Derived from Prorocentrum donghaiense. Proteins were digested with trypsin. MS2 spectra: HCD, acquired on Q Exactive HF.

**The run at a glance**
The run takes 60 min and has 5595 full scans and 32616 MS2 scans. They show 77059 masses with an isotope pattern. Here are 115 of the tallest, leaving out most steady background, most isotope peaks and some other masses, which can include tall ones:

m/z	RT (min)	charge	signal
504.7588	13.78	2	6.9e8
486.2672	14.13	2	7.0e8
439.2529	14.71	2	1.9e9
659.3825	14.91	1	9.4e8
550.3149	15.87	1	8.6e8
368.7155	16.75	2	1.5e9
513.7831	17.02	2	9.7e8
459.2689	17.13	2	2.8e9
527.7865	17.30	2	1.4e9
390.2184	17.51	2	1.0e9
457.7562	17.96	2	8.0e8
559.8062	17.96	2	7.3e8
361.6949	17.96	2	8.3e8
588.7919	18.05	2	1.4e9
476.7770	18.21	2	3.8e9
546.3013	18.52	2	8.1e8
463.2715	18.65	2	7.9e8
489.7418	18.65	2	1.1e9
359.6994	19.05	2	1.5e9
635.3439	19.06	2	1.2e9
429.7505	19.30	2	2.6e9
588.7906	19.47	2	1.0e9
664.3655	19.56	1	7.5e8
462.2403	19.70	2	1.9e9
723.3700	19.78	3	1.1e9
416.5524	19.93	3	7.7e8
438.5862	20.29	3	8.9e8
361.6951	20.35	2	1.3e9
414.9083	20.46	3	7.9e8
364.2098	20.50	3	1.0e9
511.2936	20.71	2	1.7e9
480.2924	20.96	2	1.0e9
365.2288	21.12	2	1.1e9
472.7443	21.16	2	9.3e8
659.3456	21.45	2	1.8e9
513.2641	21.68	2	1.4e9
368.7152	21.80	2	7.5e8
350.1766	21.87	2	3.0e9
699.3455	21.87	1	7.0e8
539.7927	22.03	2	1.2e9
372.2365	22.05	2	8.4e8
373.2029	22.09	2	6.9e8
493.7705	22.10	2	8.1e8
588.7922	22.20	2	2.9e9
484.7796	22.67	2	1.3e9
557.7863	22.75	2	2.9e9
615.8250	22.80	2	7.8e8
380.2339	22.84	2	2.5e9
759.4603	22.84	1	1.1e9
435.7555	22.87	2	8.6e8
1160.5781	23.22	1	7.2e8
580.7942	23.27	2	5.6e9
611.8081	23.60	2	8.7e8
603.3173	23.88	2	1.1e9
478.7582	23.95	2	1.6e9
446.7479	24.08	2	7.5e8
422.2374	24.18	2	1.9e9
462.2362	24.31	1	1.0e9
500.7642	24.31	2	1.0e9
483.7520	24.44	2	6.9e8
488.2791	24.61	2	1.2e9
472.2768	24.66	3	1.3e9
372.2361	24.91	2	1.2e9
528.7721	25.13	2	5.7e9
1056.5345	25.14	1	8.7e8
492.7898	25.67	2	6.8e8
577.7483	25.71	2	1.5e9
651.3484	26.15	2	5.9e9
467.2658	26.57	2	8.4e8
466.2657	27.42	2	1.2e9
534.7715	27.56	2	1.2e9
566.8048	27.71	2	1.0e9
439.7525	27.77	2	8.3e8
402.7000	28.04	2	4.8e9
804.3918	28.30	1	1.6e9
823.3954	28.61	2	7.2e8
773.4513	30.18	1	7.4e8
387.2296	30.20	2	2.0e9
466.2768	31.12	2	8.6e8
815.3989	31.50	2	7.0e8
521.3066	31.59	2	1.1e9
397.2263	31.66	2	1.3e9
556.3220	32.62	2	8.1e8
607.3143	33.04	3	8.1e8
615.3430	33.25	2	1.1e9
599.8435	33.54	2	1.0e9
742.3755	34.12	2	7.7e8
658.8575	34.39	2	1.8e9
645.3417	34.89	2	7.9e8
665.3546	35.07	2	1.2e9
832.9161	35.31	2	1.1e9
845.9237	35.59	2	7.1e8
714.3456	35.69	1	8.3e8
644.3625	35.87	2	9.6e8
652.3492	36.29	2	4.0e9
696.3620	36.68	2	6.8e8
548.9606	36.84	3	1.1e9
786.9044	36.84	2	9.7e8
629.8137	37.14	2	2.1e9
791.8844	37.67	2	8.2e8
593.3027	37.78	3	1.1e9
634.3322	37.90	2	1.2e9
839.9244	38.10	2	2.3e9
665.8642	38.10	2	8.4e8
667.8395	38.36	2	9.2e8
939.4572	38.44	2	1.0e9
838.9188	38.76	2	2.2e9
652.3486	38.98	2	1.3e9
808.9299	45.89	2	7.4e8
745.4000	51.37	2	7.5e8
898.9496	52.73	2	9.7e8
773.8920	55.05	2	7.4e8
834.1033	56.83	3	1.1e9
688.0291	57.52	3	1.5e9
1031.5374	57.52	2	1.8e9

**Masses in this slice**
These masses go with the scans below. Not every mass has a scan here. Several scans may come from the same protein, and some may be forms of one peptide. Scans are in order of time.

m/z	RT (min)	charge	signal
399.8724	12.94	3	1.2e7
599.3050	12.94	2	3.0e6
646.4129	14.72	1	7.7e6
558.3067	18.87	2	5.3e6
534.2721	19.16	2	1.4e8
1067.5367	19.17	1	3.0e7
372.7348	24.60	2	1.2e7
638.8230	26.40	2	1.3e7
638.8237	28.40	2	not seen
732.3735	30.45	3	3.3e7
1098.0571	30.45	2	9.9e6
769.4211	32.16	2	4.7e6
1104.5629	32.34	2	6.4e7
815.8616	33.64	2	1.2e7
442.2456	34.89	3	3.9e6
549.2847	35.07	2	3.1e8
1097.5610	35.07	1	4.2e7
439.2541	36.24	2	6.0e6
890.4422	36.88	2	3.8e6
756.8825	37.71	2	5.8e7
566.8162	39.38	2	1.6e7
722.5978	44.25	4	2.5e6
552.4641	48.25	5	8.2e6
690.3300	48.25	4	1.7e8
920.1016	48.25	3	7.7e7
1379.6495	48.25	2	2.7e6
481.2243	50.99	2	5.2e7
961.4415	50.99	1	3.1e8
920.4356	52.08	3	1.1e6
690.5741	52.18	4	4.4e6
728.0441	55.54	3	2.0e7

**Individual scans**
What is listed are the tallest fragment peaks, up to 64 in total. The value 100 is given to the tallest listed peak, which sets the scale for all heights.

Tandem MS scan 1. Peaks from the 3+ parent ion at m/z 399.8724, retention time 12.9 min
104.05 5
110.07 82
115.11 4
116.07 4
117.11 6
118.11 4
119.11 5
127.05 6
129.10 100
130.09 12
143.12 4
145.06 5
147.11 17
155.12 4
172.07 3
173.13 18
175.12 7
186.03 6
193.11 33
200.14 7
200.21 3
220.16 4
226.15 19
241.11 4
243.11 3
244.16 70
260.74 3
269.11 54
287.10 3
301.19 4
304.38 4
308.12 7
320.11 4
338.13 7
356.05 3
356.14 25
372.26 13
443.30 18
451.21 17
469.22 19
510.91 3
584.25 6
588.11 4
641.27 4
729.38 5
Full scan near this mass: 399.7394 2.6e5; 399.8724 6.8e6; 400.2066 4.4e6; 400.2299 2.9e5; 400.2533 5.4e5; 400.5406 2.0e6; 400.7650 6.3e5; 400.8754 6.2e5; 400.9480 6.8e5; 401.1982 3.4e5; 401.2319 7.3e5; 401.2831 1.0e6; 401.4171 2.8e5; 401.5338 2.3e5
Fragment matches:
| m/z | ion |
|---|---|
| 147.11 | y1+ |
| 244.16 | y2+ |
| 372.26 | y3+ |
| 443.30 | y4+ |
| 729.38 | y7+ |
| 269.11 | b2+ |
| 356.14 | b3+ |
| 469.22 | b4+ |
| 584.25 | b5+ |
| 641.27 | b6+ |
| 129.10 | y1-H2O+ |
| 130.09 | y1-NH3+ |
| 226.15 | y2-H2O+ |
| 338.13 | b3-H2O+ |
| 451.21 | b4-H2O+ |
| 241.11 | a2+ |
| 172.07 | GN internal |
| 200.14 | AK internal |
| 243.11 | GNA internal |
| 287.10 | DGN internal |
| 104.05 | imm(M) |
| 110.07 | imm(H) |
Sequence: HMSIDGNAKPK (99%)
From: Uncharacterized protein (PCOR1329_LOCUS72574, A0ABN9X1I9, Prorocentrum cordatum)

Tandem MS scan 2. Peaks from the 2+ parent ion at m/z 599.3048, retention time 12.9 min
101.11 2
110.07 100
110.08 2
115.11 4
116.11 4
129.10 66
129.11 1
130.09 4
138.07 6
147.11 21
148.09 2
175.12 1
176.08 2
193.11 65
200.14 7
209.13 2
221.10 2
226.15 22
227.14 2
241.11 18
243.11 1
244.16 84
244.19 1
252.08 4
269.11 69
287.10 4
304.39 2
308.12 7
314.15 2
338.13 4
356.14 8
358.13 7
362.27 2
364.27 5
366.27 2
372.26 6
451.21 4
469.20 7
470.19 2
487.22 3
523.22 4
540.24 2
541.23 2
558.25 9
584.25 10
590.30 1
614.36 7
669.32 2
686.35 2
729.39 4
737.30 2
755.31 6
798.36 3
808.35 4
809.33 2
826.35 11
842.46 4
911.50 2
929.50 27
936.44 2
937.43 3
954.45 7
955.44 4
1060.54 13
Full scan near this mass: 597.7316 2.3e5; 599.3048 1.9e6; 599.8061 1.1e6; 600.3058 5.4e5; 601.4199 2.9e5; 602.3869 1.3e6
The same neutral mass as scan 1, at another charge and at about the same time. The peaks in common include that scan's b2+, b3+, b5+, y1+, y2+, y3+ and y7+.
Fragment matches:
| m/z | ion |
|---|---|
| 147.11 | y1+ |
| 244.16 | y2+ |
| 372.26 | y3+ |
| 614.36 | y6+ |
| 729.39 | y7+ |
| 842.46 | y8+ |
| 929.50 | y9+ |
| 1060.54 | y10+ |
| 269.11 | b2+ |
| 356.14 | b3+ |
| 584.25 | b5+ |
| 755.31 | b7+ |
| 826.35 | b8+ |
| 954.45 | b9+ |
| 129.10 | y1-H2O+ |
| 130.09 | y1-NH3+ |
| 226.15 | y2-H2O+ |
| 227.14 | y2-NH3+ |
| 911.50 | y9-H2O+ |
| 338.13 | b3-H2O+ |
| 451.21 | b4-H2O+ |
| 737.30 | b7-H2O+ |
| 808.35 | b8-H2O+ |
| 809.33 | b8-NH3+ |
| 936.44 | b9-H2O+ |
| 937.43 | b9-NH3+ |
| 469.20 | b9-NH3++ |
| 241.11 | a2+ |
| 590.30 | parent-H2O++ |
| 200.14 | AK internal |
| 243.11 | GNA internal |
| 287.10 | DGN internal |
| 358.13 | DGNA internal |
| 101.11 | imm(K) |
| 110.07 | imm(H) |
Sequence: HMSIDGNAKPK (99%)
From: Uncharacterized protein (PCOR1329_LOCUS72574, A0ABN9X1I9, Prorocentrum cordatum)

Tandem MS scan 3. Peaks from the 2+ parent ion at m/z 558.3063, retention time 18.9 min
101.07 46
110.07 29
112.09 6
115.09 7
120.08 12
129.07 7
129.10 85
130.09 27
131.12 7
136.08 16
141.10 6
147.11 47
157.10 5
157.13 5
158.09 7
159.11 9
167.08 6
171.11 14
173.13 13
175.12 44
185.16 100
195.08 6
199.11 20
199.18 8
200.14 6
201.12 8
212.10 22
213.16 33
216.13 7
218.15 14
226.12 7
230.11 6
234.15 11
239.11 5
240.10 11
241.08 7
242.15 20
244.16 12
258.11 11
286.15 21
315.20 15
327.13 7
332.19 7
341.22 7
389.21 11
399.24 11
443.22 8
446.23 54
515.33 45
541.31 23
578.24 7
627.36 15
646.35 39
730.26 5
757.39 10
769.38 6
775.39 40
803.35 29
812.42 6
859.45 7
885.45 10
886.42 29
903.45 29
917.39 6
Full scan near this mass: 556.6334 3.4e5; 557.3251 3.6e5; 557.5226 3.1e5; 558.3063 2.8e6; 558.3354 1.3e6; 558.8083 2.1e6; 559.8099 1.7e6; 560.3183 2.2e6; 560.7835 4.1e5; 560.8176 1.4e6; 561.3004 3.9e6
Fragment matches:
| m/z | ion |
|---|---|
| 147.11 | y1+ |
| 218.15 | y2+ |
| 332.19 | y3+ |
| 389.21 | y4+ |
| 446.23 | y5+ |
| 646.35 | y7+ |
| 775.39 | y8+ |
| 903.45 | y9+ |
| 213.16 | b2+ |
| 341.22 | b3+ |
| 129.10 | y1-H2O+ |
| 130.09 | y1-NH3+ |
| 200.14 | y2-H2O+ |
| 201.12 | y2-NH3+ |
| 757.39 | y8-H2O+ |
| 885.45 | y9-H2O+ |
| 886.42 | y9-NH3+ |
| 443.22 | y9-H2O++ |
| 185.16 | a2+ |
| 171.11 | LG internal |
| 230.11 | QE-CO internal |
| 240.10 | QE-H2O internal |
| 242.15 | LQ internal |
| 258.11 | QE internal |
| 101.07 | imm(Q) |
Sequence: VLQESLGGNAK (99%)
From: Kinesin motor domain-containing protein (PCOR1329_LOCUS6749, A0ABN9PWU4, Prorocentrum cordatum)

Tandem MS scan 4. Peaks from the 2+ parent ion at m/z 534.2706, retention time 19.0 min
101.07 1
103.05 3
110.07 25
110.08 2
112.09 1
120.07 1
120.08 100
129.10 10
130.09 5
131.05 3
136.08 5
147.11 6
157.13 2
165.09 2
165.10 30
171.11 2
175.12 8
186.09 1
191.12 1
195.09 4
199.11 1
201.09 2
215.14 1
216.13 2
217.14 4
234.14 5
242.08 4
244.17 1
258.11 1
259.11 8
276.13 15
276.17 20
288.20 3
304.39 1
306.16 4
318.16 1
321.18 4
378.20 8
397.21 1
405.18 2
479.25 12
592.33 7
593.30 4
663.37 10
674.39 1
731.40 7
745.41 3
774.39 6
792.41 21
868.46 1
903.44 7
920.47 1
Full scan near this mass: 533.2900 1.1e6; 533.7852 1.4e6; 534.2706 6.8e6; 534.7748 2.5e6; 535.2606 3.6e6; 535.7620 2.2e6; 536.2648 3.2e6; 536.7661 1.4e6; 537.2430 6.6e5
Fragment matches:
| m/z | ion |
|---|---|
| 147.11 | y1+ |
| 234.14 | y2+ |
| 321.18 | y3+ |
| 378.20 | y4+ |
| 479.25 | y5+ |
| 592.33 | y6+ |
| 663.37 | y7+ |
| 792.41 | y8+ |
| 920.47 | y9+ |
| 276.13 | b2+ |
| 405.18 | b3+ |
| 129.10 | y1-H2O+ |
| 130.09 | y1-NH3+ |
| 216.13 | y2-H2O+ |
| 774.39 | y8-H2O+ |
| 903.44 | y9-NH3+ |
| 259.11 | b2-NH3+ |
| 201.09 | EA internal |
| 215.14 | LT internal |
| 258.11 | QE internal |
| 101.07 | imm(Q) |
| 120.08 | imm(F) |
Sequence: FQEALTGSSK (99%)
From: CRAL-TRIO domain-containing protein (PCOR1329_LOCUS52114, A0ABN9UVL2, Prorocentrum cordatum)

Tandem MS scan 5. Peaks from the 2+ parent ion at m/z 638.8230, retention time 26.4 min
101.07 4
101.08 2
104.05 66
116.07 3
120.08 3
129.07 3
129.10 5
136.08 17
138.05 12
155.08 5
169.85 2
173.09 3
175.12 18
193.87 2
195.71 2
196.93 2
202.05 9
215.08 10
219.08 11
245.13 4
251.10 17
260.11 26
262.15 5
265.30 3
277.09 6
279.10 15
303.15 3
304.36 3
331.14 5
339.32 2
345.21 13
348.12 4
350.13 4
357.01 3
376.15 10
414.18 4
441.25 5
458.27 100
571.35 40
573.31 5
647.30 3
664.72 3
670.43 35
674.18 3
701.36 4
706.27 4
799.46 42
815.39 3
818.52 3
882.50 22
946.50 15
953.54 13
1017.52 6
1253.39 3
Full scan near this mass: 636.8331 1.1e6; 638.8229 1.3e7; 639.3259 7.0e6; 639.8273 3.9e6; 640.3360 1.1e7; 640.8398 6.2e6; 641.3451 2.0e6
Fragment matches:
| m/z | ion |
|---|---|
| 175.12 | y1+ |
| 262.15 | y2+ |
| 458.27 | y4+ |
| 571.35 | y5+ |
| 670.43 | y6+ |
| 799.46 | y7+ |
| 946.50 | y8+ |
| 129.07 | b2+ |
| 260.11 | b3+ |
| 331.14 | b4+ |
| 245.13 | y2-NH3+ |
| 441.25 | y4-NH3+ |
| 882.50 | y8-CH4SO+ |
| 953.54 | y9-CH4SO+ |
| 414.18 | b5-CH4SO+ |
| 101.07 | a2+ |
| 303.15 | a4+ |
| 219.08 | AM(ox) internal |
| 277.09 | M(ox)E internal |
| 348.12 | AM(ox)E internal |
| 376.15 | M(ox)EV internal |
| 104.05 | imm(M) |
Sequence: GAMAM(ox)EVIPVSR (99%)
From: Peptidylprolyl isomerase (PCOR1329_LOCUS679, A0ABN9PFQ0, Prorocentrum cordatum)

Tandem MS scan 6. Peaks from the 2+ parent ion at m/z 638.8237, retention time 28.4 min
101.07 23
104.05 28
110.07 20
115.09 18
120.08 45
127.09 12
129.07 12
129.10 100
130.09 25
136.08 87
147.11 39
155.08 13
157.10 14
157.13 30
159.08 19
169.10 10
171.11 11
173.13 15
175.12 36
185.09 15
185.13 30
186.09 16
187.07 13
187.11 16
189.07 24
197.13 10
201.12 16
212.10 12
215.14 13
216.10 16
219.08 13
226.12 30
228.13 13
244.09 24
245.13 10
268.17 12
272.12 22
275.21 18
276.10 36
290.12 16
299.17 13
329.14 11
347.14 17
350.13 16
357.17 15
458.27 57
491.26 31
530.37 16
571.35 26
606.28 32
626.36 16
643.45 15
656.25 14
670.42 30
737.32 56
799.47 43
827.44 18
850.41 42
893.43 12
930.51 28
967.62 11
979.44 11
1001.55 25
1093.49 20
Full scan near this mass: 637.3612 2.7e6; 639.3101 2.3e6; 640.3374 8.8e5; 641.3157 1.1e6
The same precursor as scan 5, but 2 min later. A modification may sit on another residue here, which would move the fragments between the two sites. Recurring here: that scan's b2+, y1+, y4+, y5+, y6+ and y7+.
Fragment matches:
| m/z | ion |
|---|---|
| 175.12 | y1+ |
| 458.27 | y4+ |
| 571.35 | y5+ |
| 670.42 | y6+ |
| 799.47 | y7+ |
| 930.51 | y8+ |
| 1001.55 | y9+ |
| 129.07 | b2+ |
| 276.10 | b3+ |
| 347.14 | b4+ |
| 212.10 | b3-CH4SO+ |
| 101.07 | a2+ |
| 290.12 | AM(ox)A internal |
| 104.05 | imm(M) |
Sequence: GAM(ox)AMEVIPVSR (99%)
From: Peptidylprolyl isomerase (PCOR1329_LOCUS679, A0ABN9PFQ0, Prorocentrum cordatum)

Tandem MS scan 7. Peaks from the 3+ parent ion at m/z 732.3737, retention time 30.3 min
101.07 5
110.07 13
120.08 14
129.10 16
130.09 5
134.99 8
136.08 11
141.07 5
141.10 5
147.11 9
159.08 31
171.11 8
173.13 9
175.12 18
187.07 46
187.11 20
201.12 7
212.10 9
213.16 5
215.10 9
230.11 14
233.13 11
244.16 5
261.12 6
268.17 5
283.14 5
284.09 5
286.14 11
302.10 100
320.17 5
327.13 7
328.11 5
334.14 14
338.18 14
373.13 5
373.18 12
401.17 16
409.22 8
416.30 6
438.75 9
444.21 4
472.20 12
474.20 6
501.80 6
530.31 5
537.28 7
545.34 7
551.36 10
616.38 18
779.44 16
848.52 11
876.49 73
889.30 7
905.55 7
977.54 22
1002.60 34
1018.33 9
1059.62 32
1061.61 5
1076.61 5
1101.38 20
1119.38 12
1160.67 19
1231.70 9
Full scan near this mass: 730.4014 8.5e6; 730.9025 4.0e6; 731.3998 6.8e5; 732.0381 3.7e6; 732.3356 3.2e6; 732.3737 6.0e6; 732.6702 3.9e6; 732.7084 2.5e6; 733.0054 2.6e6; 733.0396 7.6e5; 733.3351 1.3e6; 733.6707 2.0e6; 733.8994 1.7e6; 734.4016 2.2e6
Fragment matches:
| m/z | ion |
|---|---|
| 147.11 | y1+ |
| 1160.67 | y11+ |
| 1231.70 | y12+ |
| 187.07 | b2+ |
| 302.10 | b3+ |
| 401.17 | b4+ |
| 472.20 | b5+ |
| 129.10 | y1-H2O+ |
| 130.09 | y1-NH3+ |
| 284.09 | b3-H2O+ |
| 159.08 | a2+ |
| 444.21 | a5+ |
| 171.11 | VA internal |
| 173.13 | TV-CO internal |
| 187.11 | DV-CO internal |
| 201.12 | TV internal |
| 212.10 | GPG internal |
| 215.10 | DV internal |
| 230.11 | ASA internal |
| 268.17 | IGP internal |
| 286.14 | ADV internal |
| 334.14 | AFD internal |
| 120.08 | imm(F) |
| 136.08 | imm(Y) |
Sequence: DADVAFDASAAIGPGPTVTYKK with an M+1 precursor (90%)
From: a variant or close relative of Peptidylprolyl isomerase (PCOR1329_LOCUS679, A0ABN9PFQ0, Prorocentrum cordatum)

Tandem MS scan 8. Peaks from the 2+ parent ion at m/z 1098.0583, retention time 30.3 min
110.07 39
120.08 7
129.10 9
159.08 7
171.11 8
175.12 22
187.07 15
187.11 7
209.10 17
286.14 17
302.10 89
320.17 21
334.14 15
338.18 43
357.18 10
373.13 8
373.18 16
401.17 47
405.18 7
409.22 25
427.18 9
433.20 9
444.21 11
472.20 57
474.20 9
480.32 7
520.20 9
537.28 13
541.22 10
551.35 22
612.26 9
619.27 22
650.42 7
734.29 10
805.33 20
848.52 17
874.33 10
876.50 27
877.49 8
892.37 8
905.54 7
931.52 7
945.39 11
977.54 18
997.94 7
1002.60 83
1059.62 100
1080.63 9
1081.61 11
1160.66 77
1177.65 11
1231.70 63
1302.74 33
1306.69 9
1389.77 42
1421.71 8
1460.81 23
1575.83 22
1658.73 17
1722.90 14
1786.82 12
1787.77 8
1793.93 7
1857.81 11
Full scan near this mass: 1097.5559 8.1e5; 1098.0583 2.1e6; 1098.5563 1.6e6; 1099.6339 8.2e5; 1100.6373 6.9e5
Fragment matches:
| m/z | ion |
|---|---|
| 1160.66 | y11+ |
| 1231.70 | y12+ |
| 1302.74 | y13+ |
| 1389.77 | y14+ |
| 1460.81 | y15+ |
| 1575.83 | y16+ |
| 1722.90 | y17+ |
| 1793.93 | y18+ |
| 187.07 | b2+ |
| 302.10 | b3+ |
| 401.17 | b4+ |
| 472.20 | b5+ |
| 619.27 | b6+ |
| 734.29 | b7+ |
| 805.33 | b8+ |
| 892.37 | b9+ |
| 129.10 | y1-H2O+ |
| 945.39 | b10-H2O+ |
| 159.08 | a2+ |
| 444.21 | a5+ |
| 171.11 | VA internal |
| 286.14 | ADV internal |
| 334.14 | AFD internal |
| 357.18 | ADVA internal |
| 405.18 | AFDA internal |
| 433.20 | DVAF internal |
| 120.08 | imm(F) |
Sequence: DADVAFDASAAIGPGPTVTYKK with an M+1 precursor (90%)
From: a variant or close relative of Peptidylprolyl isomerase (PCOR1329_LOCUS679, A0ABN9PFQ0, Prorocentrum cordatum)

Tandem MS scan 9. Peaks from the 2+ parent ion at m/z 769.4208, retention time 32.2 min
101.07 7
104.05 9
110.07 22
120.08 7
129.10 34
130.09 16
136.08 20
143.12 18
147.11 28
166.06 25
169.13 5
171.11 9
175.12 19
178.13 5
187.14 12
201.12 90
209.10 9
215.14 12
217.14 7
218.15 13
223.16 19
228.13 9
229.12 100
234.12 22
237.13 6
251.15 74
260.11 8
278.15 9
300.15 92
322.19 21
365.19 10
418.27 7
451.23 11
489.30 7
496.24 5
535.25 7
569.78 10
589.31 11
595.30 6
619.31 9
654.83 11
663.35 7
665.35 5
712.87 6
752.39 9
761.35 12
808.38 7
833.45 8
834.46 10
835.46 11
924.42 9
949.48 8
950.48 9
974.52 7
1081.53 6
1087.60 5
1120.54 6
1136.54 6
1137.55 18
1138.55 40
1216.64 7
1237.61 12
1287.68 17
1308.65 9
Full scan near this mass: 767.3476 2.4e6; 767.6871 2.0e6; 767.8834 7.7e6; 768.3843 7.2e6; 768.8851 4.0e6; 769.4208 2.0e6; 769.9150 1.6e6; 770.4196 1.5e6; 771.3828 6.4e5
Fragment matches:
| m/z | ion |
|---|---|
| 147.11 | y1+ |
| 218.15 | y2+ |
| 418.27 | y4+ |
| 489.30 | y5+ |
| 974.52 | y9+ |
| 1087.60 | y10+ |
| 1216.64 | y11+ |
| 1287.68 | y12+ |
| 712.87 | y13++ |
| 251.15 | b2+ |
| 322.19 | b3+ |
| 451.23 | b4+ |
| 808.38 | b7+ |
| 129.10 | y1-H2O+ |
| 130.09 | y1-NH3+ |
| 201.12 | y2-NH3+ |
| 595.30 | b11-H2O++ |
| 223.16 | a2+ |
| 101.07 | imm(Q) |
| 110.07 | imm(H) |
Sequence: LHAEIDELQASIAK (90%)
From: Uncharacterized protein (PCOR1329_LOCUS75425, A0ABN9XG93, Prorocentrum cordatum)

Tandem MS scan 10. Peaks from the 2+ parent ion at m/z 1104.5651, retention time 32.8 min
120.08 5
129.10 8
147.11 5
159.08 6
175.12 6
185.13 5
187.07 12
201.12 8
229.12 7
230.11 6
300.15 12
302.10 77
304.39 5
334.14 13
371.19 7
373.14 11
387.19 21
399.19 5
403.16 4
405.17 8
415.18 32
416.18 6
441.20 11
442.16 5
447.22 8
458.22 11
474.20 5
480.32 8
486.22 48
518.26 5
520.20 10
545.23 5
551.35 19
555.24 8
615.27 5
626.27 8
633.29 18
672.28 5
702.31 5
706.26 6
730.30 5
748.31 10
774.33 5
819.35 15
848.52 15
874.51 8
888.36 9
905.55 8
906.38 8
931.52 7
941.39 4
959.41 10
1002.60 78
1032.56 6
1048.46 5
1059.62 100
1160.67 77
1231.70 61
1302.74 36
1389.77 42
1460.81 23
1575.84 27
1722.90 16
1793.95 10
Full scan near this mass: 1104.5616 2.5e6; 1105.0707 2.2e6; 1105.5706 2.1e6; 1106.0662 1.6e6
Fragment matches: none
Sequence: no reliable match

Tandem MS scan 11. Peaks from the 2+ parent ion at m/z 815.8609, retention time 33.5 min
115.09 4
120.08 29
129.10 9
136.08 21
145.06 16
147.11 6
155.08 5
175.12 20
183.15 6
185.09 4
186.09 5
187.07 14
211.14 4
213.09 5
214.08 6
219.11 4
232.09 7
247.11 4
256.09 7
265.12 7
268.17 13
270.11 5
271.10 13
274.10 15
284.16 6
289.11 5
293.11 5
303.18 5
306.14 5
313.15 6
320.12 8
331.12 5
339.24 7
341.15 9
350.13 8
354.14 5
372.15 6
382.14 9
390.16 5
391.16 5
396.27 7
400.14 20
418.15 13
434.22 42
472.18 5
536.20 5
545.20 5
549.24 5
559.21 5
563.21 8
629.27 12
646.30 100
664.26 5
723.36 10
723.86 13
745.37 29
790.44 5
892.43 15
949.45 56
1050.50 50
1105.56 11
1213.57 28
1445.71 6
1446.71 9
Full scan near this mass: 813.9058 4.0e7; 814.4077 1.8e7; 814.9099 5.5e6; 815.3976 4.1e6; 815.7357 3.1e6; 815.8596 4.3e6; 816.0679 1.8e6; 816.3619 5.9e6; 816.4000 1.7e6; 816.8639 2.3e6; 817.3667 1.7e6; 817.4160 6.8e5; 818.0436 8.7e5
Fragment matches:
| m/z | ion |
|---|---|
| 175.12 | y1+ |
| 303.18 | y2+ |
| 434.22 | y3+ |
| 549.24 | y4+ |
| 646.30 | y5+ |
| 745.37 | y6+ |
| 892.43 | y7+ |
| 949.45 | y8+ |
| 1050.50 | y9+ |
| 1213.57 | y10+ |
| 145.06 | b2+ |
| 232.09 | b3+ |
| 289.11 | b4+ |
| 418.15 | b5+ |
| 629.27 | y5-NH3+ |
| 214.08 | b3-H2O+ |
| 271.10 | b4-H2O+ |
| 400.14 | b5-H2O+ |
| 563.21 | b6-H2O+ |
| 664.26 | b7-H2O+ |
| 390.16 | a5+ |
| 185.09 | PD-CO internal |
| 187.07 | GE internal |
| 213.09 | PD internal |
| 247.11 | YT-H2O internal |
| 256.09 | SGE-H2O internal |
| 265.12 | YT internal |
| 274.10 | SGE internal |
| 293.11 | EY internal |
| 306.14 | TGF internal |
| 331.12 | GSGE internal |
| 350.13 | GEY internal |
| 472.18 | PDMQ internal |
| 120.08 | imm(F) |
| 136.08 | imm(Y) |
Sequence: SGSGEYTGFVPDMQR (99%)
From: plastoquinol--plastocyanin reductase (PCOR1329_LOCUS63787, A0ABN9W3R8, Prorocentrum cordatum)

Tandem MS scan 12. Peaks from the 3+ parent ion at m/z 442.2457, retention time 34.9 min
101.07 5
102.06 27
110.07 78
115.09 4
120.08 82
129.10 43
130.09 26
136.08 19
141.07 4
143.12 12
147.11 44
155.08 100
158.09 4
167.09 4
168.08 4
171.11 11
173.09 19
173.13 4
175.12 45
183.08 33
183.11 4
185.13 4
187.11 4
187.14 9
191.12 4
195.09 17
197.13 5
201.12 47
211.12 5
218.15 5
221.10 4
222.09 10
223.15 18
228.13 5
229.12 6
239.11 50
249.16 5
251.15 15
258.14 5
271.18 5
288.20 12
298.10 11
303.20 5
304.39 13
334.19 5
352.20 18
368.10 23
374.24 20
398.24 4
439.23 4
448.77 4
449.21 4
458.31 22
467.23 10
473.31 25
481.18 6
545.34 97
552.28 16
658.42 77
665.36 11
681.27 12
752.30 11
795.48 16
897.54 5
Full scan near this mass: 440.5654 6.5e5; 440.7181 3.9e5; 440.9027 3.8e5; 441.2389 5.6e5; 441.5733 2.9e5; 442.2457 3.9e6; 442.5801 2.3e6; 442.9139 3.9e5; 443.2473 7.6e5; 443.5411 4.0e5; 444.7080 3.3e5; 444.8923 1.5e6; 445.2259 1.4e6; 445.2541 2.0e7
Fragment matches:
| m/z | ion |
|---|---|
| 175.12 | y1+ |
| 288.20 | y2+ |
| 458.31 | y4+ |
| 545.34 | y5+ |
| 658.42 | y6+ |
| 795.48 | y7+ |
| 398.24 | y7++ |
| 448.77 | y8++ |
| 158.09 | y1-NH3+ |
| 271.18 | y2-NH3+ |
| 183.08 | b2-H2O+ |
| 298.10 | b3-H2O+ |
| 102.06 | a1+ |
| 173.09 | a2+ |
| 258.14 | ISG internal |
| 334.19 | LTH-H2O internal |
| 352.20 | LTH internal |
| 439.23 | THIS internal |
| 467.23 | DLTH internal |
| 110.07 | imm(H) |
Sequence: EADLTHISGLIR (99%)
From: Uncharacterized protein (PCOR1329_LOCUS69556, A0ABN9WQ72, Prorocentrum cordatum)

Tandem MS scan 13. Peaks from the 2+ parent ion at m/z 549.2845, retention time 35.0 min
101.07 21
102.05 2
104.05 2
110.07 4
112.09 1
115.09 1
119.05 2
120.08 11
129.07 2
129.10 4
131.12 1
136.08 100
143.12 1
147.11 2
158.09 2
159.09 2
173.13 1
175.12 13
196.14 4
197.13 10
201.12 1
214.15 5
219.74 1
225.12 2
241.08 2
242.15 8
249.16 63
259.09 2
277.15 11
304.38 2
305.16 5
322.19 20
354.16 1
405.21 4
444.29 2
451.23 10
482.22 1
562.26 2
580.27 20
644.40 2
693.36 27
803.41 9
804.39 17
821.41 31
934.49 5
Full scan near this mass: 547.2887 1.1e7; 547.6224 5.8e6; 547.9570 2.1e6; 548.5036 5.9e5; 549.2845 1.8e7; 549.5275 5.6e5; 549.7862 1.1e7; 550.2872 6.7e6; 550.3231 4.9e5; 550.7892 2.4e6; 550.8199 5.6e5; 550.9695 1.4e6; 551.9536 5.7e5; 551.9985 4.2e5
Fragment matches:
| m/z | ion |
|---|---|
| 175.12 | y1+ |
| 322.19 | y2+ |
| 451.23 | y3+ |
| 580.27 | y4+ |
| 693.36 | y5+ |
| 821.41 | y6+ |
| 934.49 | y7+ |
| 277.15 | b2+ |
| 405.21 | b3+ |
| 158.09 | y1-NH3+ |
| 305.16 | y2-NH3+ |
| 562.26 | y4-H2O+ |
| 803.41 | y6-H2O+ |
| 804.39 | y6-NH3+ |
| 249.16 | a2+ |
| 214.15 | LQ-CO internal |
| 241.08 | EE-H2O internal |
| 242.15 | LQ internal |
| 259.09 | EE internal |
| 101.07 | imm(Q) |
| 102.05 | imm(E) |
| 112.09 | imm(R-NH3) |
| 120.08 | imm(F) |
| 136.08 | imm(Y) |
Sequence: YLQIEEFR (99%)
From: Uncharacterized protein (PCOR1329_LOCUS72574, A0ABN9X1I9, Prorocentrum cordatum)

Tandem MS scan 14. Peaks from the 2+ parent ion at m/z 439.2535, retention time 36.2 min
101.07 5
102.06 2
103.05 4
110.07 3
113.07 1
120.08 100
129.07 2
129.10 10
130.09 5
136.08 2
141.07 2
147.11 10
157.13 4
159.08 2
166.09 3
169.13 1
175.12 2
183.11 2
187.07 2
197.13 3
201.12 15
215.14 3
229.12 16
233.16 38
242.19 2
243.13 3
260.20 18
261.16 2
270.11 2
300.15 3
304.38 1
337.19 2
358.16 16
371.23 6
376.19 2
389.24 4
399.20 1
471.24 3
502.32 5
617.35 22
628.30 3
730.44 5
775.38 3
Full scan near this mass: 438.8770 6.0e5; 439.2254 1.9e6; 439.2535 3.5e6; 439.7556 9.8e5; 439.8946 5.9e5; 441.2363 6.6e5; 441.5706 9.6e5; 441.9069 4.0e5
Fragment matches:
| m/z | ion |
|---|---|
| 147.11 | y1+ |
| 260.20 | y2+ |
| 389.24 | y3+ |
| 502.32 | y4+ |
| 617.35 | y5+ |
| 730.44 | y6+ |
| 261.16 | b2+ |
| 376.19 | b3+ |
| 129.10 | y1-H2O+ |
| 130.09 | y1-NH3+ |
| 242.19 | y2-H2O+ |
| 371.23 | y3-H2O+ |
| 233.16 | a2+ |
| 201.12 | ID-CO internal |
| 215.14 | IE-CO internal |
| 229.12 | ID internal |
| 243.13 | IE internal |
| 358.16 | DIE internal |
| 471.24 | IDIE internal |
| 102.06 | imm(E) |
| 120.08 | imm(F) |
Sequence: FIDIELK (99%)
From: Altered inheritance of mitochondria protein 24, mitochondrial (PCOR1329_LOCUS22766, A0ABN9RWH1, Prorocentrum cordatum)

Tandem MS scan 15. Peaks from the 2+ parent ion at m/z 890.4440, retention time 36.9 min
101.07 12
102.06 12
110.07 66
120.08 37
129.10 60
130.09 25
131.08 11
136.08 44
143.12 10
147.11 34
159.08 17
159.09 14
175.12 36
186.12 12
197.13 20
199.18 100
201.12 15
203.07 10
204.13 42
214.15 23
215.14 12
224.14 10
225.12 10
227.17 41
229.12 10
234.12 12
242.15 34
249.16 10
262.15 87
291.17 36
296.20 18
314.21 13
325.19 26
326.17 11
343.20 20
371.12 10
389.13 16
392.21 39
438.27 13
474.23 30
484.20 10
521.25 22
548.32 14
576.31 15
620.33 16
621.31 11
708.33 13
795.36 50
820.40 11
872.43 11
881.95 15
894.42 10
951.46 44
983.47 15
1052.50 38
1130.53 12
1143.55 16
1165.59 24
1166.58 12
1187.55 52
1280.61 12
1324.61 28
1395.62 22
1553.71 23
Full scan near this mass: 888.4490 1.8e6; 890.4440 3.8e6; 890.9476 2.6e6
Fragment matches:
| m/z | ion |
|---|---|
| 175.12 | y1+ |
| 262.15 | y2+ |
| 474.23 | y4+ |
| 708.33 | y6+ |
| 795.36 | y7+ |
| 894.42 | y8+ |
| 951.46 | y9+ |
| 1052.50 | y10+ |
| 1165.59 | y11+ |
| 1280.61 | y12+ |
| 1395.62 | y13+ |
| 1553.71 | y15+ |
| 227.17 | b2+ |
| 314.21 | b3+ |
| 296.20 | b3-H2O+ |
| 199.18 | a2+ |
| 389.13 | SAN(deam)D internal |
| 120.08 | imm(F) |
Sequence: LISAN(deam)DLTGVSSFPDSR (90%)
From: CRAL-TRIO domain-containing protein (PCOR1329_LOCUS52114, A0ABN9UVL2, Prorocentrum cordatum)

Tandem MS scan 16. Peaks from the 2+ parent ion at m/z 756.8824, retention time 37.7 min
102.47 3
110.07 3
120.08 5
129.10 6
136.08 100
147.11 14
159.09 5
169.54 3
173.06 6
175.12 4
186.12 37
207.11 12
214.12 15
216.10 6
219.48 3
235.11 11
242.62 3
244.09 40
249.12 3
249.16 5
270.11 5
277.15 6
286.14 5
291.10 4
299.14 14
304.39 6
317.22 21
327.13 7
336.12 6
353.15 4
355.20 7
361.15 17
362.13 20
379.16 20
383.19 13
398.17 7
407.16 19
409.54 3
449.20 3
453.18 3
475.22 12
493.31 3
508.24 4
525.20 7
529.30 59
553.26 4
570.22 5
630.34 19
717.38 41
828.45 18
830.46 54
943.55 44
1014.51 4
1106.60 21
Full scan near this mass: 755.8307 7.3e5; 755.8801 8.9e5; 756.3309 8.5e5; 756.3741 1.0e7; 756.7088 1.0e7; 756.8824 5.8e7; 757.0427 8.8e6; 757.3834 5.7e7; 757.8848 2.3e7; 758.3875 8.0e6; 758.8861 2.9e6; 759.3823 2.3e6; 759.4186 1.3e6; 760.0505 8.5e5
Fragment matches:
| m/z | ion |
|---|---|
| 147.11 | y1+ |
| 317.22 | y3+ |
| 529.30 | y5+ |
| 630.34 | y6+ |
| 717.38 | y7+ |
| 830.46 | y8+ |
| 943.55 | y9+ |
| 173.06 | b2+ |
| 244.09 | b3+ |
| 407.16 | b4+ |
| 570.22 | b5+ |
| 129.10 | y1-H2O+ |
| 216.10 | a3+ |
| 379.16 | a4+ |
| 207.11 | AY-CO internal |
| 235.11 | AY internal |
| 249.16 | YL-CO internal |
| 270.11 | PDG internal |
| 277.15 | YL internal |
| 286.14 | STP internal |
| 299.14 | YY-CO internal |
| 327.13 | YY internal |
| 383.19 | PDGI internal |
| 398.17 | AYY internal |
| 136.08 | imm(Y) |
Sequence: GDAYYLISTPDGIK (99%)
From: plastoquinol--plastocyanin reductase (PCOR1329_LOCUS63787, A0ABN9W3R8, Prorocentrum cordatum)

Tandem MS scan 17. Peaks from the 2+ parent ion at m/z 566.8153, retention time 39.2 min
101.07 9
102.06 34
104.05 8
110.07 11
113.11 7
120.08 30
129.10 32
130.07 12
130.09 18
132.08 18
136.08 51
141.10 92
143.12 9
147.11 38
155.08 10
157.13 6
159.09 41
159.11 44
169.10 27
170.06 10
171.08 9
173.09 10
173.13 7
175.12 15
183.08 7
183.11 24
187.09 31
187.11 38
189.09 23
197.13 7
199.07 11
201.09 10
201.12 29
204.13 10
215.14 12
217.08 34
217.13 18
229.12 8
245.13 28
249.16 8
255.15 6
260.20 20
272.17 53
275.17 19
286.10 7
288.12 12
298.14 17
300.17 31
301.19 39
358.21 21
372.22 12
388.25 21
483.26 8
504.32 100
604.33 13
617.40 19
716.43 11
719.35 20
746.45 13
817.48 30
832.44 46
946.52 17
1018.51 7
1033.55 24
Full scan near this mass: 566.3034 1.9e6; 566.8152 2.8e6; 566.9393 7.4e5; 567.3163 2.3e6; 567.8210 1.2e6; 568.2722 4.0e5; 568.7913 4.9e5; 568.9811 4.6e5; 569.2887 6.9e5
Fragment matches:
| m/z | ion |
|---|---|
| 147.11 | y1+ |
| 260.20 | y2+ |
| 504.32 | y4+ |
| 617.40 | y5+ |
| 746.45 | y6+ |
| 817.48 | y7+ |
| 946.52 | y8+ |
| 1033.55 | y9+ |
| 187.11 | b2+ |
| 129.10 | y1-H2O+ |
| 130.09 | y1-NH3+ |
| 169.10 | b2-H2O+ |
| 298.14 | b3-H2O+ |
| 159.11 | a2+ |
| 288.12 | SEA internal |
| 358.21 | LPF internal |
| 102.06 | imm(E) |
| 120.08 | imm(F) |
Sequence: VSEAELPFLK (99%)
From: EF-hand domain-containing protein (PCOR1329_LOCUS23331, A0ABN9RT16, Prorocentrum cordatum)

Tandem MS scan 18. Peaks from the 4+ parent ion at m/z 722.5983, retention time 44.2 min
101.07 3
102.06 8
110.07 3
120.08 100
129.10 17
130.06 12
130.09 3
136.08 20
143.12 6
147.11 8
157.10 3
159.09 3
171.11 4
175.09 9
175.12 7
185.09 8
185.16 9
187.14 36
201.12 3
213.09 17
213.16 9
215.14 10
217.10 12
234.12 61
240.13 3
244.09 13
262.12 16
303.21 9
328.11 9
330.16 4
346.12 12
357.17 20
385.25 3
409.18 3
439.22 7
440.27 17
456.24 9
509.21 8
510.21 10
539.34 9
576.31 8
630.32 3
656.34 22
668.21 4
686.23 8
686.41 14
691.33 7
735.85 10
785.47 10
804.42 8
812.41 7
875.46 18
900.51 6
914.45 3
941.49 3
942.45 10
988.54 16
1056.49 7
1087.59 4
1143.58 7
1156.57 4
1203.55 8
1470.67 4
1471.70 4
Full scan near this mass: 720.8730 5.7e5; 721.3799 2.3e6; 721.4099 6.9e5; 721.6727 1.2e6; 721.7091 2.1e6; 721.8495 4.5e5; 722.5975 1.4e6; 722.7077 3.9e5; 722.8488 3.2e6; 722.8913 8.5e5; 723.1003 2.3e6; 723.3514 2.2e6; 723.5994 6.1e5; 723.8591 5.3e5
Fragment matches:
| m/z | ion |
|---|---|
| 147.11 | y1+ |
| 303.21 | y2+ |
| 440.27 | y3+ |
| 539.34 | y4+ |
| 686.41 | y5+ |
| 785.47 | y6+ |
| 900.51 | y7+ |
| 1143.58 | y10+ |
| 1470.67 | y13+ |
| 735.85 | y13++ |
| 630.32 | y17+++ |
| 262.12 | b2+ |
| 409.18 | b3+ |
| 1056.49 | b9+ |
| 1203.55 | b10+ |
| 129.10 | y1-H2O+ |
| 130.09 | y1-NH3+ |
| 234.12 | a2+ |
| 185.09 | PD-CO internal |
| 187.14 | IT-CO internal |
| 213.09 | PD internal |
| 215.14 | IT internal |
| 244.09 | GGE internal |
| 328.11 | PDD internal |
| 102.06 | imm(E) |
| 110.07 | imm(H) |
| 120.08 | imm(F) |
Sequence: NFFED(me)KGFGFITPDDGGEDVFVHRK (40%); else NFFE(me)DKGFGFITPDDGGEDVFVHRK (25%); else NFFEDK(me)GFGFITPDDGGEDVFVHRK (20%); else something else (15%)
Localization is not certain.
From: CSD domain-containing protein (PCOR1329_LOCUS58129, A0ABN9VIT5, Prorocentrum cordatum)

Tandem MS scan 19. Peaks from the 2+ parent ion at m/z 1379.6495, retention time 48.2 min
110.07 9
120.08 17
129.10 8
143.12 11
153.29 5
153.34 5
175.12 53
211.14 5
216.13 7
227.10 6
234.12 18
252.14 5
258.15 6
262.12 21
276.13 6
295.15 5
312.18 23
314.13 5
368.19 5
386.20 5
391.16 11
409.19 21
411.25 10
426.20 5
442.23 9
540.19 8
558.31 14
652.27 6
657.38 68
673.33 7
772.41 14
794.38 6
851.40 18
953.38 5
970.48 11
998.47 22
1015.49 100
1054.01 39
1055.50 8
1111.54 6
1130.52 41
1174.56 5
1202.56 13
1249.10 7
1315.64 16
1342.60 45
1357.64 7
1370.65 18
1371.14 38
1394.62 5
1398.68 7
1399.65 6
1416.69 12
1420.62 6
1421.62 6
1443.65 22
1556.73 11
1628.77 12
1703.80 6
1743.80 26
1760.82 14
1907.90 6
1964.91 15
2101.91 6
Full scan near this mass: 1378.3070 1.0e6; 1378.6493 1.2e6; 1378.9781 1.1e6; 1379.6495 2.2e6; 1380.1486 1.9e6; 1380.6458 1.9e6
Fragment matches:
| m/z | ion |
|---|---|
| 175.12 | y1+ |
| 312.18 | y2+ |
| 411.25 | y3+ |
| 558.31 | y4+ |
| 657.38 | y5+ |
| 772.41 | y6+ |
| 1015.49 | y9+ |
| 1130.52 | y10+ |
| 1342.60 | y12+ |
| 1443.65 | y13+ |
| 1556.73 | y14+ |
| 1703.80 | y15+ |
| 1760.82 | y16+ |
| 1907.90 | y17+ |
| 1964.91 | y18+ |
| 1054.01 | y19++ |
| 1111.54 | y20++ |
| 1249.10 | y22++ |
| 262.12 | b2+ |
| 409.19 | b3+ |
| 652.27 | b5+ |
| 794.38 | b6+ |
| 851.40 | b7+ |
| 998.47 | b8+ |
| 1055.50 | b9+ |
| 1202.56 | b10+ |
| 1315.64 | b11+ |
| 1416.69 | b12+ |
| 1628.77 | b14+ |
| 1743.80 | b15+ |
| 2101.91 | b19+ |
| 295.15 | y2-NH3+ |
| 1398.68 | b12-H2O+ |
| 234.12 | a2+ |
| 970.48 | a8+ |
| 1174.56 | a10+ |
| 1370.65 | parent-H2O++ |
| 1371.14 | parent-NH3++ |
| 258.15 | DK(me) internal |
| 276.13 | FQ internal |
| 314.13 | TPD internal |
| 386.20 | QDK(me) internal |
| 391.16 | FQD internal |
| 110.07 | imm(H) |
| 120.08 | imm(F) |
Sequence: NFFQDK(me)GFGFITPDDGGEDVFVHR (90%)
From: a variant or close relative of CSD domain-containing protein (PCOR1329_LOCUS58129, A0ABN9VIT5, Prorocentrum cordatum)

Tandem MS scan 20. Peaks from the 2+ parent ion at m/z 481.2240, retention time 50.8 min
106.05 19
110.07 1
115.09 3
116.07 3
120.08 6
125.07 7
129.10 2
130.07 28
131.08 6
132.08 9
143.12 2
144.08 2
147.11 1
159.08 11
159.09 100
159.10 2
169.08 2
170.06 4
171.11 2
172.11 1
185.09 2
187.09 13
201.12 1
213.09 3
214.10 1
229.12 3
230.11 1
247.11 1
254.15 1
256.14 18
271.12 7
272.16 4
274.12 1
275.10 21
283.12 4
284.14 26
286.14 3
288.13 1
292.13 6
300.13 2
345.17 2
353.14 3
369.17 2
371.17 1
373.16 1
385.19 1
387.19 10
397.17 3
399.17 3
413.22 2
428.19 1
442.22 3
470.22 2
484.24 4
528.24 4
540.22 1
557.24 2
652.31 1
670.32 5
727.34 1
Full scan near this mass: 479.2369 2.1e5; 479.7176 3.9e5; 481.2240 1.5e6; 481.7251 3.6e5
Fragment matches:
| m/z | ion |
|---|---|
| 106.05 | y1+ |
| 292.13 | y2+ |
| 159.08 | b2+ |
| 272.16 | b3+ |
| 387.19 | b4+ |
| 484.24 | b5+ |
| 670.32 | b6+ |
| 274.12 | y2-H2O+ |
| 254.15 | b3-H2O+ |
| 369.17 | b4-H2O+ |
| 652.31 | b6-H2O+ |
| 131.08 | a2+ |
| 143.12 | GL-CO internal |
| 171.11 | GL internal |
| 185.09 | DP-CO internal |
| 201.12 | LD-CO internal |
| 213.09 | DP internal |
| 229.12 | LD internal |
| 256.14 | PW-CO internal |
| 284.14 | PW internal |
| 286.14 | GLD internal |
| 373.16 | WW internal |
| 399.17 | DPW internal |
| 470.22 | PWW internal |
| 159.09 | imm(W) |
Sequence: TGLDPWWS (99%)
From: plastoquinol--plastocyanin reductase (PCOR1329_LOCUS63787, A0ABN9W3R8, Prorocentrum cordatum)

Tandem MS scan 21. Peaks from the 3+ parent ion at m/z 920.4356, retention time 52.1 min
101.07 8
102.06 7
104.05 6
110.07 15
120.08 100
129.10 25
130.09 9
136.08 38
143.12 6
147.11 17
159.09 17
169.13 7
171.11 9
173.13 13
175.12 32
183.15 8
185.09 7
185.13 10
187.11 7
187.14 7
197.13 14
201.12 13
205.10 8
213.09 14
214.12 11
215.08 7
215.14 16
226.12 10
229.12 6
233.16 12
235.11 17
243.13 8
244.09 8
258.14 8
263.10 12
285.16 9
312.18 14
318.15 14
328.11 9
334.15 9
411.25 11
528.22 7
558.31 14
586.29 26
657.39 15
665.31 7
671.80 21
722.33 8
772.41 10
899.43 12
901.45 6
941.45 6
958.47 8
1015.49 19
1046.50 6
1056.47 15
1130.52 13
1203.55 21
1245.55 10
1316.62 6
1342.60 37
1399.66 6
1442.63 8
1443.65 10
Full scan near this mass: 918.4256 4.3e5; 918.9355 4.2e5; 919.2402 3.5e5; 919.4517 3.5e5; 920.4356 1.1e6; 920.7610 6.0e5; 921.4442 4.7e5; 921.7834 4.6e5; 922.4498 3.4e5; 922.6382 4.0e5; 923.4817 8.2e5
Fragment matches:
| m/z | ion |
|---|---|
| 175.12 | y1+ |
| 312.18 | y2+ |
| 411.25 | y3+ |
| 558.31 | y4+ |
| 657.39 | y5+ |
| 772.41 | y6+ |
| 901.45 | y7+ |
| 958.47 | y8+ |
| 1015.49 | y9+ |
| 1130.52 | y10+ |
| 1245.55 | y11+ |
| 1342.60 | y12+ |
| 671.80 | y12++ |
| 1443.65 | y13+ |
| 722.33 | y13++ |
| 1056.47 | b9+ |
| 1203.55 | b10+ |
| 1316.62 | b11+ |
| 941.45 | y8-NH3+ |
| 1399.66 | b12-H2O+ |
| 185.09 | PD-CO internal |
| 187.14 | IT-CO internal |
| 197.13 | IT-H2O internal |
| 205.10 | GF internal |
| 213.09 | PD internal |
| 215.14 | IT internal |
| 244.09 | GGE internal |
| 258.14 | D(me)K internal |
| 328.11 | PDD internal |
| 102.06 | imm(E) |
| 110.07 | imm(H) |
| 120.08 | imm(F) |
Sequence: NFFED(me)KGFGFITPDDGGEDVFVHR (40%); else NFFE(me)DKGFGFITPDDGGEDVFVHR (25%); else NFFEDK(me)GFGFITPDDGGEDVFVHR (20%); else something else (15%)
Localization is not certain.
From: CSD domain-containing protein (PCOR1329_LOCUS58129, A0ABN9VIT5, Prorocentrum cordatum)

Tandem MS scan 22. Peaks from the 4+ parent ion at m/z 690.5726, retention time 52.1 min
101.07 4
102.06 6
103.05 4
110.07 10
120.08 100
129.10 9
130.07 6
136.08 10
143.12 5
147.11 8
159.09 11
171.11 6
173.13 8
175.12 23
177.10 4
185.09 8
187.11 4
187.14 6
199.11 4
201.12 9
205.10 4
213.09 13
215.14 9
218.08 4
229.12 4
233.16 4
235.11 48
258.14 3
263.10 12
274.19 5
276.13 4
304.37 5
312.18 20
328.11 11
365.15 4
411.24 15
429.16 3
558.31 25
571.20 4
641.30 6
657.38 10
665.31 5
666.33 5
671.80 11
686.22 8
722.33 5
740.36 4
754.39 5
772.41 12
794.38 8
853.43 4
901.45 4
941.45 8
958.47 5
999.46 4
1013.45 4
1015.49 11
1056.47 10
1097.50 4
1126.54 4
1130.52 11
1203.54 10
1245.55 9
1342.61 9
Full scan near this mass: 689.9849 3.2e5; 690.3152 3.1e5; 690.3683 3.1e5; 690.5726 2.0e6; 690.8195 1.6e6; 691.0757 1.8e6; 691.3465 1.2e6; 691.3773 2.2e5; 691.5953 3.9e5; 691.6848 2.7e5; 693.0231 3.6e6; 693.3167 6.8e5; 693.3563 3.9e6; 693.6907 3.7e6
Fragment matches:
| m/z | ion |
|---|---|
| 175.12 | y1+ |
| 312.18 | y2+ |
| 411.24 | y3+ |
| 558.31 | y4+ |
| 657.38 | y5+ |
| 772.41 | y6+ |
| 258.14 | y6+++ |
| 901.45 | y7+ |
| 958.47 | y8+ |
| 1015.49 | y9+ |
| 1130.52 | y10+ |
| 1245.55 | y11+ |
| 1342.61 | y12+ |
| 671.80 | y12++ |
| 722.33 | y13++ |
| 999.46 | b8+ |
| 1056.47 | b9+ |
| 1203.54 | b10+ |
| 941.45 | y8-NH3+ |
| 171.11 | TP-CO internal |
| 177.10 | GF-CO internal |
| 185.09 | PD-CO internal |
| 187.14 | IT-CO internal |
| 199.11 | TP internal |
| 205.10 | GF internal |
| 213.09 | PD internal |
| 215.14 | IT internal |
| 328.11 | PDD internal |
| 429.16 | TPDD internal |
| 571.20 | PDDGGE internal |
| 102.06 | imm(E) |
| 110.07 | imm(H) |
| 120.08 | imm(F) |
Sequence: NFFED(me)KGFGFITPDDGGEDVFVHR (40%); else NFFE(me)DKGFGFITPDDGGEDVFVHR (20%); else NFFEDK(me)GFGFITPDDGGEDVFVHR (20%); else something else (20%)
Localization is not certain.
From: CSD domain-containing protein (PCOR1329_LOCUS58129, A0ABN9VIT5, Prorocentrum cordatum), if the peptide is right

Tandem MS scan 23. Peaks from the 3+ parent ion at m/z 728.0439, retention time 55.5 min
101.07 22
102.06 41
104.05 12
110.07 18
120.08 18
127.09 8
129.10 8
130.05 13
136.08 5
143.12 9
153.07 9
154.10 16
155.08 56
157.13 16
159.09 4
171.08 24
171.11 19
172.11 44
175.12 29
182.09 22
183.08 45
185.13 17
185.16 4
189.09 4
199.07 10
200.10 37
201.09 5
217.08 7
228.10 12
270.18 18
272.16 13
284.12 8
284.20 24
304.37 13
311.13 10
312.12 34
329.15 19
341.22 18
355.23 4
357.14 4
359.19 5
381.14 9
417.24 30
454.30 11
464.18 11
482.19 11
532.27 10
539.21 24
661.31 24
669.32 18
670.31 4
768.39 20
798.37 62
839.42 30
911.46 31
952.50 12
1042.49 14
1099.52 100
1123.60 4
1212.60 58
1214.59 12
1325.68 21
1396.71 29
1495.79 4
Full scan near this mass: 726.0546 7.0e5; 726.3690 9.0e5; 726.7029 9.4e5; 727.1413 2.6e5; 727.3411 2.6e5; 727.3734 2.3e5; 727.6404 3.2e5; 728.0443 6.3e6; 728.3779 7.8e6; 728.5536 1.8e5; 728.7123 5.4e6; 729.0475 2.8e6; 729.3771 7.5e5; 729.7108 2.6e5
Fragment matches:
| m/z | ion |
|---|---|
| 175.12 | y1+ |
| 417.24 | y3+ |
| 532.27 | y4+ |
| 661.31 | y5+ |
| 798.37 | y6+ |
| 911.46 | y7+ |
| 1042.49 | y8+ |
| 1099.52 | y9+ |
| 1212.60 | y10+ |
| 1325.68 | y11+ |
| 1396.71 | y12+ |
| 1495.79 | y13+ |
| 200.10 | b2+ |
| 329.15 | b3+ |
| 182.09 | b2-H2O+ |
| 183.08 | b2-NH3+ |
| 311.13 | b3-H2O+ |
| 312.12 | b3-NH3+ |
| 669.32 | b7-H2O+ |
| 768.39 | b8-H2O+ |
| 839.42 | b9-H2O+ |
| 952.50 | b10-H2O+ |
| 1123.60 | b12-NH3+ |
| 101.07 | a1+ |
| 172.11 | a2+ |
| 143.12 | GL-CO internal |
| 157.13 | AI-CO internal |
| 171.08 | ST-H2O internal |
| 171.11 | GL internal |
| 185.13 | AI internal |
| 189.09 | ST internal |
| 199.07 | ES-H2O internal |
| 201.09 | AE internal |
| 217.08 | ES internal |
| 270.18 | GLV internal |
| 272.16 | TGL internal |
| 284.20 | LVA internal |
| 341.22 | GLVA internal |
| 355.23 | AILG internal |
| 359.19 | STGL internal |
| 102.06 | imm(E) |
| 104.05 | imm(M) |
| 110.07 | imm(H) |
Sequence: QAESTGLVAILGMIHEDIER (99%)
From: Uncharacterized protein (PCOR1329_LOCUS31113, A0ABN9SNH8, Prorocentrum cordatum)

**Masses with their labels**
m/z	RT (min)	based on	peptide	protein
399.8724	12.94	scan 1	HMSIDGNAKPK	Uncharacterized protein (A0ABN9X1I9)
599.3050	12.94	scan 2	HMSIDGNAKPK	Uncharacterized protein (A0ABN9X1I9)
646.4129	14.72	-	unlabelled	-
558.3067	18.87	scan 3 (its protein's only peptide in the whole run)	VLQESLGGNAK	Kinesin motor domain-containing protein (A0ABN9PWU4) (rests on one peptide)
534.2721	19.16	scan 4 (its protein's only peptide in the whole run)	FQEALTGSSK	CRAL-TRIO domain-containing protein (A0ABN9UVL2) (rests on one peptide)
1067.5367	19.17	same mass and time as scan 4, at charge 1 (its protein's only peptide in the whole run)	FQEALTGSSK	CRAL-TRIO domain-containing protein (A0ABN9UVL2) (rests on one peptide)
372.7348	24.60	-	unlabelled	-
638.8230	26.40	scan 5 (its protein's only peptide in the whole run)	GAMAM(ox)EVIPVSR	Peptidylprolyl isomerase (A0ABN9PFQ0) (rests on one peptide)
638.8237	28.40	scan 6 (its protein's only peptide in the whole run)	GAM(ox)AMEVIPVSR	Peptidylprolyl isomerase (A0ABN9PFQ0) (rests on one peptide)
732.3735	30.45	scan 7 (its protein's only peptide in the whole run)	DADVAFDASAAIGPGPTVTYKK with an M+1 precursor	a variant or close relative of Peptidylprolyl isomerase (A0ABN9PFQ0) (rests on one peptide)
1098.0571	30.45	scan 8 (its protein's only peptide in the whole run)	DADVAFDASAAIGPGPTVTYKK with an M+1 precursor	a variant or close relative of Peptidylprolyl isomerase (A0ABN9PFQ0) (rests on one peptide)
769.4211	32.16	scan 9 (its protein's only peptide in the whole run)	LHAEIDELQASIAK	Uncharacterized protein (A0ABN9XG93) (rests on one peptide)
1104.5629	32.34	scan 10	unlabelled	-
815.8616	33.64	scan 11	SGSGEYTGFVPDMQR	plastoquinol--plastocyanin reductase (A0ABN9W3R8)
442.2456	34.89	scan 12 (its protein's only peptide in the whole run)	EADLTHISGLIR	Uncharacterized protein (A0ABN9WQ72) (rests on one peptide)
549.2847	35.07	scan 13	YLQIEEFR	Uncharacterized protein (A0ABN9X1I9)
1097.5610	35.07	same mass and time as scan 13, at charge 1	YLQIEEFR	Uncharacterized protein (A0ABN9X1I9)
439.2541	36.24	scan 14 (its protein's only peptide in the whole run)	FIDIELK	Altered inheritance of mitochondria protein 24, mitochondrial (A0ABN9RWH1) (rests on one peptide)
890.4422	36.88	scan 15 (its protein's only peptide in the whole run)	LISAN(deam)DLTGVSSFPDSR	CRAL-TRIO domain-containing protein (A0ABN9UVL2) (rests on one peptide)
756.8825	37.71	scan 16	GDAYYLISTPDGIK	plastoquinol--plastocyanin reductase (A0ABN9W3R8)
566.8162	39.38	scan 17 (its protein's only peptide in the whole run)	VSEAELPFLK	EF-hand domain-containing protein (A0ABN9RT16) (rests on one peptide)
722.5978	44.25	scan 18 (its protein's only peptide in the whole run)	NFFED(me)KGFGFITPDDGGEDVFVHRK (site uncertain)	CSD domain-containing protein (A0ABN9VIT5) (rests on one peptide)
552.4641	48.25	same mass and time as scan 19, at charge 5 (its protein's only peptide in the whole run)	NFFQDK(me)GFGFITPDDGGEDVFVHR	a variant or close relative of CSD domain-containing protein (A0ABN9VIT5) (rests on one peptide)
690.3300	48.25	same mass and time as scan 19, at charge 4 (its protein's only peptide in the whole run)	NFFQDK(me)GFGFITPDDGGEDVFVHR	a variant or close relative of CSD domain-containing protein (A0ABN9VIT5) (rests on one peptide)
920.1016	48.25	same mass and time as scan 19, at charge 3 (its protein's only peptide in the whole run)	NFFQDK(me)GFGFITPDDGGEDVFVHR	a variant or close relative of CSD domain-containing protein (A0ABN9VIT5) (rests on one peptide)
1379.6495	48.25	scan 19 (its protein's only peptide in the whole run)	NFFQDK(me)GFGFITPDDGGEDVFVHR	a variant or close relative of CSD domain-containing protein (A0ABN9VIT5) (rests on one peptide)
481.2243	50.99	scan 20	TGLDPWWS	plastoquinol--plastocyanin reductase (A0ABN9W3R8)
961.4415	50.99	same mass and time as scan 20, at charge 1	TGLDPWWS	plastoquinol--plastocyanin reductase (A0ABN9W3R8)
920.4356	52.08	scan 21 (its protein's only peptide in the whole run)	NFFED(me)KGFGFITPDDGGEDVFVHR (site uncertain)	CSD domain-containing protein (A0ABN9VIT5) (rests on one peptide)
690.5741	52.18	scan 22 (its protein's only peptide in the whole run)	NFFED(me)KGFGFITPDDGGEDVFVHR (only a guess)	CSD domain-containing protein (A0ABN9VIT5), if the peptide is right (rests on one peptide)
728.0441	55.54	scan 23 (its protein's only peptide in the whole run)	QAESTGLVAILGMIHEDIER	Uncharacterized protein (A0ABN9SNH8) (rests on one peptide)

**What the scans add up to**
- Scans 1, 2 and 13: 2 peptides of Uncharacterized protein (PCOR1329_LOCUS72574, A0ABN9X1I9, Prorocentrum cordatum). These scans cover residues 48-58 and 110-117 of its 179 residues.
- Scans 4 and 15: 2 peptides of CRAL-TRIO domain-containing protein (PCOR1329_LOCUS52114, A0ABN9UVL2, Prorocentrum cordatum). These scans cover residues 218-244 of its 320 residues.
- Scans 5, 6, 7 and 8: 2 peptides of Peptidylprolyl isomerase (PCOR1329_LOCUS679, A0ABN9PFQ0, Prorocentrum cordatum) or of its close relatives.
- Scans 11, 16 and 20: 3 peptides of plastoquinol--plastocyanin reductase (PCOR1329_LOCUS63787, A0ABN9W3R8, Prorocentrum cordatum). These scans cover residues 3146-3160, 3231-3244 and 3317-3324 of its 3324 residues.
- Scans 18, 19 and 21: 3 peptides of CSD domain-containing protein (PCOR1329_LOCUS58129, A0ABN9VIT5, Prorocentrum cordatum) or of its close relatives. Scan 22 may belong here too.